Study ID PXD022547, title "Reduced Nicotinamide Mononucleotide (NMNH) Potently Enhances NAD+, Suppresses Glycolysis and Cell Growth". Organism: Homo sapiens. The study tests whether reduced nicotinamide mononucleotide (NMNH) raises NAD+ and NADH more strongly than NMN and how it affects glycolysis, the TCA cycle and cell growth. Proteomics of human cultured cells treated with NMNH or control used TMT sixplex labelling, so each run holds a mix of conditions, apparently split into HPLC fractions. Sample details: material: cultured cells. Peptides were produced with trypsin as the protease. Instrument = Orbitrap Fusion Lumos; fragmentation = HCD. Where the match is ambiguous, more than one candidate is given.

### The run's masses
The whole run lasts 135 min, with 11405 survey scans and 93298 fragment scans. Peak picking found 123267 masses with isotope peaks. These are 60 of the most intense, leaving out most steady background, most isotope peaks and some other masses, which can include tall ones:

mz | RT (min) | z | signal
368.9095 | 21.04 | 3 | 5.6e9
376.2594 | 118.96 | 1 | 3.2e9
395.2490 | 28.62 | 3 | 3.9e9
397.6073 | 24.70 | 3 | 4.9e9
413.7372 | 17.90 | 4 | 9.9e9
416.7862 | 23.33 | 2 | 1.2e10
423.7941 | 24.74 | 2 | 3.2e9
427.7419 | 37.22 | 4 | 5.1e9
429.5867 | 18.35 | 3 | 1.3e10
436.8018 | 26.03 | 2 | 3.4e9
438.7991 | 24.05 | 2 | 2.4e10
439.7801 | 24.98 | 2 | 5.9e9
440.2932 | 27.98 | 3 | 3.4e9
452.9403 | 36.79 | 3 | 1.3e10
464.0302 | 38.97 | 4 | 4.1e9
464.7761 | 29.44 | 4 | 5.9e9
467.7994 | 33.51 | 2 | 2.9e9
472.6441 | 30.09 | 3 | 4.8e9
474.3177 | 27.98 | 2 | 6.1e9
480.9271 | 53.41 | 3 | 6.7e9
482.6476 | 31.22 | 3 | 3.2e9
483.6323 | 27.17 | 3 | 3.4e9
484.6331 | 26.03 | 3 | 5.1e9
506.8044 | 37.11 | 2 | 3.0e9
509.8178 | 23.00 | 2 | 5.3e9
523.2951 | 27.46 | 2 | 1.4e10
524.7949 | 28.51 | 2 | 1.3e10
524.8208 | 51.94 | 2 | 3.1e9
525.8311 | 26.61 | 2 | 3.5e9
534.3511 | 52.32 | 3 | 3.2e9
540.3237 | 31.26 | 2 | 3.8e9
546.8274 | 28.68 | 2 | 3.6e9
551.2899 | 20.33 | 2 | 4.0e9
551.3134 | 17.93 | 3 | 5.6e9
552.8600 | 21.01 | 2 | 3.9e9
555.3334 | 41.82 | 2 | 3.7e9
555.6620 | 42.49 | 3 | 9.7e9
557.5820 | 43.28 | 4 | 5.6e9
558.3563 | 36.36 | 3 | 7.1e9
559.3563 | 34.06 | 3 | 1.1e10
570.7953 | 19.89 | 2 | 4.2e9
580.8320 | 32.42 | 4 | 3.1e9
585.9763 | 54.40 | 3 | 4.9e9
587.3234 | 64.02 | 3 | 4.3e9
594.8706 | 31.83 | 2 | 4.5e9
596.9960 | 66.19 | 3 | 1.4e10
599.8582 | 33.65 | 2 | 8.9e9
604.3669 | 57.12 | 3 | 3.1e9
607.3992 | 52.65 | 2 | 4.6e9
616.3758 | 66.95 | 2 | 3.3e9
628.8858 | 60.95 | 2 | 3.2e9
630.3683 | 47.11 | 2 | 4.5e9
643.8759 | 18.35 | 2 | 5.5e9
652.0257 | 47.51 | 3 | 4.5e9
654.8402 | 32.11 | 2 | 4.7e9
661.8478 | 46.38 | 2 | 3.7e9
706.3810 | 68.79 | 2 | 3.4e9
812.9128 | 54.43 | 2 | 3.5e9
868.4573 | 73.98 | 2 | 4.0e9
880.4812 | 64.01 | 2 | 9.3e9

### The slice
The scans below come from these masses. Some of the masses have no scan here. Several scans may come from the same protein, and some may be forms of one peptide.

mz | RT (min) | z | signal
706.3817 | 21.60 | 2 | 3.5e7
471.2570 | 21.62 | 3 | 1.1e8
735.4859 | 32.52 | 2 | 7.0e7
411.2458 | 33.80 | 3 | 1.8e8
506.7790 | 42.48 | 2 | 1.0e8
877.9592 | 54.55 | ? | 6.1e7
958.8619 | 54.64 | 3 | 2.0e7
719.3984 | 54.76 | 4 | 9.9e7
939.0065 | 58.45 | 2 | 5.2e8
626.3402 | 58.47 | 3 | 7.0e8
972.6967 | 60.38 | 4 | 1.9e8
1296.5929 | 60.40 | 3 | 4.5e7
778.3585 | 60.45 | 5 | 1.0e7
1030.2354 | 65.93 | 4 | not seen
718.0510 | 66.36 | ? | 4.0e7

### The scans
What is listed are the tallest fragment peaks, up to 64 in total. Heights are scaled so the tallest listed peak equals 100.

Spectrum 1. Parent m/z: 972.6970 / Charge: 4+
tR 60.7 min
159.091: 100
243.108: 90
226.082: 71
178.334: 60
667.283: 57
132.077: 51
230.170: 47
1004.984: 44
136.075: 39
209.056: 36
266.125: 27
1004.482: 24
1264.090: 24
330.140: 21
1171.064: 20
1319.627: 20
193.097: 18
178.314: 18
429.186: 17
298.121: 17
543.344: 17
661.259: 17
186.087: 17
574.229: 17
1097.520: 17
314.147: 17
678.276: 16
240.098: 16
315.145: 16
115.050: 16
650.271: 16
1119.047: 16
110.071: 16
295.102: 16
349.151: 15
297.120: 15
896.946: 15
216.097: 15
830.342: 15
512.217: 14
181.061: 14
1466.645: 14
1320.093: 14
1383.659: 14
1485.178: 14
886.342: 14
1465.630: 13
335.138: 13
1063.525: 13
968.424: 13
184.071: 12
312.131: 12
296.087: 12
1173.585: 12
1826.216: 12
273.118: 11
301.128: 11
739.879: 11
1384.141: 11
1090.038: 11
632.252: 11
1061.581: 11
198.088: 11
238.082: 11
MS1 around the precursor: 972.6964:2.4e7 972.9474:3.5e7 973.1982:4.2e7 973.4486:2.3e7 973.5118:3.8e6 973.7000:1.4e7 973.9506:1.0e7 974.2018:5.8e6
Call: NQSQGYNQWQQGQFWGQK(+229.16)PWSQHYHQGYY
Est. probability: 0.90
Fragment annotation: 667.283 is y5 | 830.342 is y6 +Y | 1465.630 is y11 | 1004.482 is y14++ +GQK(+229.16) | 1097.520 is y15++ +W | 1171.064 is y16++ +F | 243.108 is b2 +NQ | 330.140 is b3 +S | 678.276 is b6 +QGY | 226.082 is b2-NH3 | 312.131 is b3-H2O | 661.259 is b6-NH3 | 968.424 is prec-NH3++++ | 273.118 is int SQG | 314.147 is int QQG | 349.151 is int QGY | 429.186 is int NQW | 543.344 is int GQK(+229.16) | 110.071 is immonium H | 136.075 is immonium Y | 159.091 is immonium W | 230.170 is tag ion | 1004.984 is y14++ isotope | 1466.645 is y11 isotope

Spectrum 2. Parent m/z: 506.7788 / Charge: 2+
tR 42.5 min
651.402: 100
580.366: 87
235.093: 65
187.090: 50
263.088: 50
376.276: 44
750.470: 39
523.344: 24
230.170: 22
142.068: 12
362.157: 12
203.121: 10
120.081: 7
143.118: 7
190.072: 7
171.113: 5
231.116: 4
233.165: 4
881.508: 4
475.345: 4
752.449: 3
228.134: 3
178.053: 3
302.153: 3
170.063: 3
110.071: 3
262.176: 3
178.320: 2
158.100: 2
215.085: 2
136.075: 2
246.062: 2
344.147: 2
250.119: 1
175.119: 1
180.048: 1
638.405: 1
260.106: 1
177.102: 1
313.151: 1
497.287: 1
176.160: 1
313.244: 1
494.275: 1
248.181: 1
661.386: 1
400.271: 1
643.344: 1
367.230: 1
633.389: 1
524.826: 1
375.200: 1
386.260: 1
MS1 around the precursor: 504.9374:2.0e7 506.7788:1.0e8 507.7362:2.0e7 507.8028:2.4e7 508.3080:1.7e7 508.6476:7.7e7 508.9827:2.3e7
Call: MMVAGFK(+229.16)
Est. probability: 0.99
Fragment annotation: 376.276 is y1 +K(+229.16) | 523.344 is y2 +F | 580.366 is y3 +G | 651.402 is y4 +A | 750.470 is y5 +V | 881.508 is y6 +M | 263.088 is b2 +MM | 362.157 is b3 +V | 633.389 is y4-H2O | 344.147 is b3-H2O | 235.093 is a2 | 143.118 is int VA-CO | 171.113 is int VA | 203.121 is int MV-CO | 228.134 is int VAG | 231.116 is int MV | 302.153 is int MVA | 375.200 is int VAGF | 120.081 is immonium F | 230.170 is tag ion

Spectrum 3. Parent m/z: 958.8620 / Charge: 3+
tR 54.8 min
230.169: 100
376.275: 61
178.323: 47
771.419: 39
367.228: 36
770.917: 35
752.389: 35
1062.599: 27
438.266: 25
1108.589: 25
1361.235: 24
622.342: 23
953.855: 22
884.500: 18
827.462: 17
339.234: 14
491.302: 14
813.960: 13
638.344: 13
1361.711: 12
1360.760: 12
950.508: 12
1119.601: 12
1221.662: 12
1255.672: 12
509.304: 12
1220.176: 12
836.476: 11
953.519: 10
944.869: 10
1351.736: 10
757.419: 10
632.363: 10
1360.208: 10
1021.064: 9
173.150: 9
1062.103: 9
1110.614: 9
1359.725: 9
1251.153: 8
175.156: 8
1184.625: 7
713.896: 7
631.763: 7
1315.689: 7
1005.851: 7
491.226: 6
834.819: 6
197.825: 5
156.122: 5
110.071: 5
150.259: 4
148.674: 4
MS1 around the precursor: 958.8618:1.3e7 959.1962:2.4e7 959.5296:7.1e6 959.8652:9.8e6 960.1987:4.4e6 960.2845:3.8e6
Call: (+229.16)-HAAENPGK(+229.16)YNILGTNTIMDK(+229.16)
Est. probability: 0.99
Fragment annotation: 376.275 is y1 +K(+229.16) | 491.302 is y2 +D | 622.342 is y3 +M | 836.476 is y5 +TI | 950.508 is y6 +N | 1108.589 is y8 +GT | 1221.662 is y9 +L | 1062.103 is y15++ | 367.228 is b1 +(+229.16)-H | 438.266 is b2 +A | 509.304 is b3 +A | 638.344 is b4 +E | 752.389 is b5 +N | 632.363 is b8++ +PGK(+229.16) | 713.896 is b9++ +Y | 770.917 is b10++ +N | 827.462 is b11++ +I | 1110.614 is y16-NH3++ | 339.234 is a1 | 110.071 is immonium H | 230.169 is tag ion | 771.419 is b10++ isotope

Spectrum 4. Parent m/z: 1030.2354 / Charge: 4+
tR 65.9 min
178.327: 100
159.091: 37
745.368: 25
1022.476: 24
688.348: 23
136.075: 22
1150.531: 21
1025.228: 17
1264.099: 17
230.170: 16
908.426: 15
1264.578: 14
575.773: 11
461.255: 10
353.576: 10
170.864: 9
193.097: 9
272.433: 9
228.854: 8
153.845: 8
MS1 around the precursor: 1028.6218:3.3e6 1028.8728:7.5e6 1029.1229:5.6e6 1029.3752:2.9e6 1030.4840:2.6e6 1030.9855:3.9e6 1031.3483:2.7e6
Call: (+229.16)-N(+0.98)QSQGYNQWQQGQFWGQK(+229.16)PWSQHYHQGYY
Est. probability: 0.45
Also possible: (+229.16)-NQSQ(+0.98)GYNQWQQGQFWGQK(+229.16)PWSQHYHQGYY (confidence 0.10); (+229.16)-NQ(+0.98)SQGYNQWQQGQFWGQK(+229.16)PWSQHYHQGYY (confidence 0.05)
Fragment annotation for the first candidate: 688.348 is b4 | 745.368 is b5 +G | 908.426 is b6 +Y | 1022.476 is b7 +N | 1150.531 is b8 +Q | 136.075 is immonium Y | 159.091 is immonium W | 230.170 is tag ion

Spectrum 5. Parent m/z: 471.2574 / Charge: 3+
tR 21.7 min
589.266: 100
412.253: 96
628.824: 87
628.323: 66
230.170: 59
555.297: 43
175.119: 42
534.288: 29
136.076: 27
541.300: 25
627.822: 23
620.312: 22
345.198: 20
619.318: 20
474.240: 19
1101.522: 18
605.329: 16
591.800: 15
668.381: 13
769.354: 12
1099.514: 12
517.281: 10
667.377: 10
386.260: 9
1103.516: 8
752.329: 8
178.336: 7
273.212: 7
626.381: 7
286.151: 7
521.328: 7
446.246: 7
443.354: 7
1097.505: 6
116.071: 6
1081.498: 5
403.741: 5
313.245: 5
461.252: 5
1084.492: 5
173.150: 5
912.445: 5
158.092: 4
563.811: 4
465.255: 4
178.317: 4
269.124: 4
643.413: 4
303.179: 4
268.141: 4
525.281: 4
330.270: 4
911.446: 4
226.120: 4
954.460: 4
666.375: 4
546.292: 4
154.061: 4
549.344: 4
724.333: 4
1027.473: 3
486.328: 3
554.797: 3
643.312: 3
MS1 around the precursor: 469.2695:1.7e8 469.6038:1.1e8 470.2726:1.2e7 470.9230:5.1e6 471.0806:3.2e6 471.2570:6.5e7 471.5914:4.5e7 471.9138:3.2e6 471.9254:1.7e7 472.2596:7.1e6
Call: (+229.16)-DEDYK(+229.16)QR
Est. probability: 0.99
Fragment annotation: 175.119 is y1 +R | 303.179 is y2 +Q | 412.253 is y4++ +YK(+229.16) | 534.288 is y6++ +ED | 345.198 is b1 +(+229.16)-D | 474.240 is b2 +E | 589.266 is b3 +D | 752.329 is b4 +Y | 555.297 is b5++ +K(+229.16) | 158.092 is y1-NH3 | 286.151 is y2-NH3 | 643.413 is y3-NH3 | 403.741 is y4-NH3++ | 461.252 is y5-NH3++ | 525.281 is y6-H2O++ | 546.292 is b5-H2O++ | 446.246 is a2 | 724.333 is a4 | 465.255 is prec-H2O+++ | 486.328 is int K(+229.16)Q | 521.328 is int YK(+229.16) | 136.076 is immonium Y | 230.170 is tag ion

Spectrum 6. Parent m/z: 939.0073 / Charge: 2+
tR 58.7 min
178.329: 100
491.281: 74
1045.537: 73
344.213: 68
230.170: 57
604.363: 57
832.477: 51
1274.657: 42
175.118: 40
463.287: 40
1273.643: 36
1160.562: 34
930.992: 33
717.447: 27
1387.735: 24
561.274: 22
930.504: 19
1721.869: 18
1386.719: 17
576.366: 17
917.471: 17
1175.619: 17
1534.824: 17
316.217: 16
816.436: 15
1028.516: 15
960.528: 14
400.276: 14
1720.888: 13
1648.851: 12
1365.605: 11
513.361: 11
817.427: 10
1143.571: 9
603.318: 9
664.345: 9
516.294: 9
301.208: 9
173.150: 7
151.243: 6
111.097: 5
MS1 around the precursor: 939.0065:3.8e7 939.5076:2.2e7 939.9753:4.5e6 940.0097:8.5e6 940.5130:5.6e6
Call: (+229.16)-NFILDQTNVSAAAQR
Est. probability: 0.99
Fragment annotation: 175.118 is y1 +R | 516.294 is y5 | 603.318 is y6 +S | 816.436 is y8 +NV | 917.471 is y9 +T | 1045.537 is y10 +Q | 1160.562 is y11 +D | 1273.643 is y12 +L | 1386.719 is y13 +I | 344.213 is b1 +(+229.16)-N | 491.281 is b2 +F | 604.363 is b3 +I | 717.447 is b4 +L | 832.477 is b5 +D | 960.528 is b6 +Q | 1175.619 is b8 +TN | 1028.516 is y10-NH3 | 316.217 is a1 | 463.287 is a2 | 576.366 is a3 | 930.504 is prec-NH3++ | 230.170 is tag ion | 1274.657 is y12 isotope

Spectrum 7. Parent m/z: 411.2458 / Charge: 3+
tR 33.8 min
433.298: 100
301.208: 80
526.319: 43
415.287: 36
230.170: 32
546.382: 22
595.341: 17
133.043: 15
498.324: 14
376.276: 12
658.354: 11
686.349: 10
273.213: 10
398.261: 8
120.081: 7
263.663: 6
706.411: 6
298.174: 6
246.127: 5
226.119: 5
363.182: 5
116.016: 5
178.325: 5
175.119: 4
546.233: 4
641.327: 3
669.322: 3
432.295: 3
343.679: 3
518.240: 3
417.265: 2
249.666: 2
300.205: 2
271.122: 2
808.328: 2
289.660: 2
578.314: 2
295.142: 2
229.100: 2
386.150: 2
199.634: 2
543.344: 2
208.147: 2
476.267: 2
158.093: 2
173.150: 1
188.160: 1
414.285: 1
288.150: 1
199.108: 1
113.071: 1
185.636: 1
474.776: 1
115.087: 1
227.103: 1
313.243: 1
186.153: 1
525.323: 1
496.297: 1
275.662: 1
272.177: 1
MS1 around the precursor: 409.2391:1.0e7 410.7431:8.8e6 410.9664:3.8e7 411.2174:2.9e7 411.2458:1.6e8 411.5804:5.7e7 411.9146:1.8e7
Call: (+229.16)-APQC(+57.02)LGK(+229.16)
Est. probability: 0.99
Fragment annotation: 376.276 is y1 +K(+229.16) | 433.298 is y2 +G | 546.382 is y3 +L | 706.411 is y4 +C(+57.02) | 301.208 is b1 +(+229.16)-A | 398.261 is b2 +P | 526.319 is b3 +Q | 686.349 is b4 +C(+57.02) | 415.287 is y2-H2O | 669.322 is b4-NH3 | 273.213 is a1 | 498.324 is a3 | 658.354 is a4 | 226.119 is int PQ | 386.150 is int PQC(+57.02) | 133.043 is immonium C(cam) | 230.170 is tag ion

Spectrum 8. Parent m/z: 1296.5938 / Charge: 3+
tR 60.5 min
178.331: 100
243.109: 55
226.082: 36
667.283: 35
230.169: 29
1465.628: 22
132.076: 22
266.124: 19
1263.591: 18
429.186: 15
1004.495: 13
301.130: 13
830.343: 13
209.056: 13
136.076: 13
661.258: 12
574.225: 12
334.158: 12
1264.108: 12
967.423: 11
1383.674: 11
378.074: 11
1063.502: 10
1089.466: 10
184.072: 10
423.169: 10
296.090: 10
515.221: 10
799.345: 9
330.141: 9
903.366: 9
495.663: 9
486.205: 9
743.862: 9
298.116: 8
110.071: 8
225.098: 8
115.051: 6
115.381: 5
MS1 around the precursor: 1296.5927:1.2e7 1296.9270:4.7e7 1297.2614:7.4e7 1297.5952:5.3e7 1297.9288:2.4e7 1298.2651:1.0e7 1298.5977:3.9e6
Same neutral mass as scan 1, at another charge and at about the same time. Shared peaks include scan 1's b2, b3, y5, y6, y11 and y14++.
Call: NQSQGYNQWQQGQFWGQK(+229.16)PWSQHYHQGYY
Est. probability: 0.90
Fragment annotation: 667.283 is y5 | 830.343 is y6 +Y | 1465.628 is y11 | 1004.495 is y14++ +GQK(+229.16) | 1263.591 is y18++ | 243.109 is b2 +NQ | 330.141 is b3 +S | 515.221 is b5 +QG | 225.098 is b2-H2O | 226.082 is b2-NH3 | 661.258 is b6-NH3 | 903.366 is b8-NH3 | 266.124 is int QH | 301.130 is int HY | 429.186 is int NQW | 110.071 is immonium H | 136.076 is immonium Y | 230.169 is tag ion

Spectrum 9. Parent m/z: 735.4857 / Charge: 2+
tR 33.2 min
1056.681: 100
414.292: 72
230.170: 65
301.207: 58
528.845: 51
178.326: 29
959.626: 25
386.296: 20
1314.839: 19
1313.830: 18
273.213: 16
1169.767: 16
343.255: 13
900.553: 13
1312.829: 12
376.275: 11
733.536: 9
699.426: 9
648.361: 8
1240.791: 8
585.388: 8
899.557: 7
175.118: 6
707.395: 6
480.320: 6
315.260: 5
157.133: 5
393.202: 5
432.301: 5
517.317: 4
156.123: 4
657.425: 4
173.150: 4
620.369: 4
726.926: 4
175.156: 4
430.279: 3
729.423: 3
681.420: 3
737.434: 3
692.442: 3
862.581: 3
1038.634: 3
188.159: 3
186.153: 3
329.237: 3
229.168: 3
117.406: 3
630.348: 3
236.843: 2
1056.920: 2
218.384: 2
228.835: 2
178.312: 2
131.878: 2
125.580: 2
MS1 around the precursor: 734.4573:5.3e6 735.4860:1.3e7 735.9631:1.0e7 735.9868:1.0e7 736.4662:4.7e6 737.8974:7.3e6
Call: (+229.16)-ALPPEK(+229.16)K(+229.16)
Est. probability: 0.95
Fragment annotation: 376.275 is y1 +K(+229.16) | 733.536 is y2 +K(+229.16) | 862.581 is y3 +E | 959.626 is y4 +P | 480.320 is y4++ | 1056.681 is y5 +P | 528.845 is y5++ | 1169.767 is y6 +L | 585.388 is y6++ | 301.207 is b1 +(+229.16)-A | 414.292 is b2 +L | 737.434 is b5 +PPE | 273.213 is a1 | 386.296 is a2 | 230.170 is tag ion

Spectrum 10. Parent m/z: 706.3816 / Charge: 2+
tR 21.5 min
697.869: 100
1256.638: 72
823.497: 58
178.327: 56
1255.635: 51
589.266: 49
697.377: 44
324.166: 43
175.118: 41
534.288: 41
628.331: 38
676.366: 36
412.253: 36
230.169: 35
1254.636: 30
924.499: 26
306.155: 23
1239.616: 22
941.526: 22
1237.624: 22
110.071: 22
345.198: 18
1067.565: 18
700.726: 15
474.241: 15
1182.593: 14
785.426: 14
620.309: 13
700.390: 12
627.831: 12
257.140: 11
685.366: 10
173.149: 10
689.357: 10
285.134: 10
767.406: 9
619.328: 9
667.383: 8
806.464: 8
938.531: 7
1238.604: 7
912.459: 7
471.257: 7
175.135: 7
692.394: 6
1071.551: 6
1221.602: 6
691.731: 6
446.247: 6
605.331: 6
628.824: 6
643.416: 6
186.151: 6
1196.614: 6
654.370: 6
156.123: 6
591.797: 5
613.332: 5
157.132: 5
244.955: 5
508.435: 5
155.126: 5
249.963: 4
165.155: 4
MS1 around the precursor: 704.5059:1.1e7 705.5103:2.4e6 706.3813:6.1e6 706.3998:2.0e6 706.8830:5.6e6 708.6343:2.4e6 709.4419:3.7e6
Same neutral mass as scan 5, at another charge and at about the same time. Recurring here: scan 5's b1, b2, b3, y1, y4++ and y6++.
Call: (+229.16)-DEDYK(+229.16)QR
Est. probability: 0.75
Fragment annotation: 175.118 is y1 +R | 823.497 is y4 +YK(+229.16)Q | 412.253 is y4++ | 938.531 is y5 +D | 1067.565 is y6 +E | 534.288 is y6++ | 345.198 is b1 +(+229.16)-D | 474.241 is b2 +E | 589.266 is b3 +D | 619.328 is b6++ +YK(+229.16)Q | 643.416 is y3-NH3 | 806.464 is y4-NH3 | 446.247 is a2 | 697.377 is prec-H2O++ | 697.869 is prec-NH3++ | 230.169 is tag ion

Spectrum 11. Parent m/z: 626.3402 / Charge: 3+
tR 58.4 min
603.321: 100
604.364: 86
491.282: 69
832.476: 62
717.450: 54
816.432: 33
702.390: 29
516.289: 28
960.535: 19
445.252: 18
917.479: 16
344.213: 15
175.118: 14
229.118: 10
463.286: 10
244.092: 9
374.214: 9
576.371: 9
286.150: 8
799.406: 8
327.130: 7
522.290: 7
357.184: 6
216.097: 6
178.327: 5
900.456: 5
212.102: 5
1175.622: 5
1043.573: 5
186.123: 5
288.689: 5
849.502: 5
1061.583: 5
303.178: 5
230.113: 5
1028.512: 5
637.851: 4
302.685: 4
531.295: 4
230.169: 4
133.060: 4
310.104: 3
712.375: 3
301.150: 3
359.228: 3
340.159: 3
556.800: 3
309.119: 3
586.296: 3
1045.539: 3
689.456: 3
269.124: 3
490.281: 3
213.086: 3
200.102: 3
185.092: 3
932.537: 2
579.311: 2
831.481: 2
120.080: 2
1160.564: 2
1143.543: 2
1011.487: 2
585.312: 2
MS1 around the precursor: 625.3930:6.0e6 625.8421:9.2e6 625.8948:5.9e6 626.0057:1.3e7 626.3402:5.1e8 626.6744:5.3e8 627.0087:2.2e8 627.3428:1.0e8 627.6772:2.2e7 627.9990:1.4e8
The same neutral mass as scan 6, at another charge and at about the same time. Shared peaks include that scan's b8, y1, y5, y6, y8, y9, y10 and y11.
Call: (+229.16)-NFILDQTNVSAAAQR
Est. probability: 0.99
Fragment annotation: 175.118 is y1 +R | 303.178 is y2 +Q | 374.214 is y3 +A | 445.252 is y4 +A | 516.289 is y5 +A | 603.321 is y6 +S | 702.390 is y7 +V | 816.432 is y8 +N | 917.479 is y9 +T | 1045.539 is y10 +Q | 1160.564 is y11 +D | 344.213 is b1 +(+229.16)-N | 491.282 is b2 +F | 604.364 is b3 +I | 717.450 is b4 +L | 832.476 is b5 +D | 960.535 is b6 +Q | 1061.583 is b7 +T | 1175.622 is b8 +N | 286.150 is y2-NH3 | 357.184 is y3-NH3 | 585.312 is y6-H2O | 586.296 is y6-NH3 | 799.406 is y8-NH3 | 900.456 is y9-NH3 | 1028.512 is y10-NH3 | 1143.543 is y11-NH3 | 1043.573 is b7-H2O | 463.286 is a2 | 576.371 is a3 | 689.456 is a4 | 932.537 is a6 | 200.102 is int AQ | 212.102 is int QT-H2O | 216.097 is int TN | 229.118 is int LD | 230.113 is int QT | 244.092 is int DQ | 301.150 is int NVS | 120.080 is immonium F | 230.169 is tag ion

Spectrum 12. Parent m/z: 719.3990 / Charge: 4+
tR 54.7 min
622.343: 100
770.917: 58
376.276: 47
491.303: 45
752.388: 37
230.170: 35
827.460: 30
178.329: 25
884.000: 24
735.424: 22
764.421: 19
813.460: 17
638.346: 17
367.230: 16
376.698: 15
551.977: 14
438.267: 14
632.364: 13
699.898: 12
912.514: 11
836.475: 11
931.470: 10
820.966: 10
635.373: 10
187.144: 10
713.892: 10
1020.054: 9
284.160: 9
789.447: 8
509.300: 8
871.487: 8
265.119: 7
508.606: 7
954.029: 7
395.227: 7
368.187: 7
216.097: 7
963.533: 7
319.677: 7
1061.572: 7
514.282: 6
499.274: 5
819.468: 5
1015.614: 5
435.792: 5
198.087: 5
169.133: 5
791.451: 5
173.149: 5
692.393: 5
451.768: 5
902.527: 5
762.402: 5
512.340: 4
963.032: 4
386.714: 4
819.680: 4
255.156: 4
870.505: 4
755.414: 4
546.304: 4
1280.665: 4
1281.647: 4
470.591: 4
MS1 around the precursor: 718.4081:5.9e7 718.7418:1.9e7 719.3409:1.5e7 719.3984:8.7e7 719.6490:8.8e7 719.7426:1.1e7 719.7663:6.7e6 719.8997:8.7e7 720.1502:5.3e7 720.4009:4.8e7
The same neutral mass as scan 3, at another charge and at about the same time. Recurring here: scan 3's b8++, b9++, b10++, b11++, y1, y2, y3 and y5.
Call: (+229.16)-HAAENPGK(+229.16)YNILGTNTIMDK(+229.16)
Est. probability: 0.99
Fragment annotation: 376.276 is y1 +K(+229.16) | 491.303 is y2 +D | 622.343 is y3 +M | 735.424 is y4 +I | 836.475 is y5 +T | 367.230 is b1 +(+229.16)-H | 438.267 is b2 +A | 509.300 is b3 +A | 255.156 is b3++ | 638.346 is b4 +E | 319.677 is b4++ | 752.388 is b5 +N | 376.698 is b5++ | 632.364 is b8++ +PGK(+229.16) | 713.892 is b9++ +Y | 770.917 is b10++ +N | 514.282 is b10+++ | 827.460 is b11++ +I | 551.977 is b11+++ | 884.000 is b12++ +L | 912.514 is b13++ +G | 963.032 is b14++ +T | 1020.054 is b15++ +N | 368.187 is b5-NH3++ | 762.402 is b10-NH3++ | 954.029 is b14-H2O++ | 1061.572 is b16-H2O++ | 198.087 is int TN-H2O | 216.097 is int TN | 512.340 is int PGK(+229.16) | 635.373 is int K(+229.16)YN | 692.393 is int GK(+229.16)YN | 789.447 is int PGK(+229.16)YN | 902.527 is int PGK(+229.16)YNI | 230.170 is tag ion | 963.533 is b14++ isotope

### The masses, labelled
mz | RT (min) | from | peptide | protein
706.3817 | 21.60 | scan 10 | (+229.16)-DEDYK(+229.16)QR (uncertain) | HNRNPU, if the peptide is right
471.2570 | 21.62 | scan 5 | (+229.16)-DEDYK(+229.16)QR | HNRNPU
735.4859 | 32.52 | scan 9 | (+229.16)-ALPPEK(+229.16)K(+229.16) | HNRNPU (or a close relative)
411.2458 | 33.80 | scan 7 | (+229.16)-APQC(+57.02)LGK(+229.16) | HNRNPU
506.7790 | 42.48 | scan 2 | MMVAGFK(+229.16) | HNRNPU
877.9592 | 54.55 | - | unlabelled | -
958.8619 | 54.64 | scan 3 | (+229.16)-HAAENPGK(+229.16)YNILGTNTIMDK(+229.16) | HNRNPU
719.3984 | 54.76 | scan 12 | (+229.16)-HAAENPGK(+229.16)YNILGTNTIMDK(+229.16) | HNRNPU
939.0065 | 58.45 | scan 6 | (+229.16)-NFILDQTNVSAAAQR | HNRNPU
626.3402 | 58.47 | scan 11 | (+229.16)-NFILDQTNVSAAAQR | HNRNPU
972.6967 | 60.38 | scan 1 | NQSQGYNQWQQGQFWGQK(+229.16)PWSQHYHQGYY | HNRNPU
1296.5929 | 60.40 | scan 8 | NQSQGYNQWQQGQFWGQK(+229.16)PWSQHYHQGYY | HNRNPU
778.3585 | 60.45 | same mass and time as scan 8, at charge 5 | NQSQGYNQWQQGQFWGQK(+229.16)PWSQHYHQGYY | HNRNPU
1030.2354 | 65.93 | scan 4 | (+229.16)-N(+0.98)QSQGYNQWQQGQFWGQK(+229.16)PWSQHYHQGYY (only a guess) | HNRNPU, if the peptide is right
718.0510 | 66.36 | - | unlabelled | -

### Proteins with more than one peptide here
- Scans 1, 2, 3, 5, 6, 7, 8, 9, 11 and 12: 7 peptides of Heterogeneous nuclear ribonucleoprotein U (HNRNPU, Q00839). These scans cover residues 517-543, 559-565, 576-590, 610-616, 676-682 and 797-825 of its 825 residues. 1 of the peptides could also come from a close relative. Scans 4 and 10 may belong here too.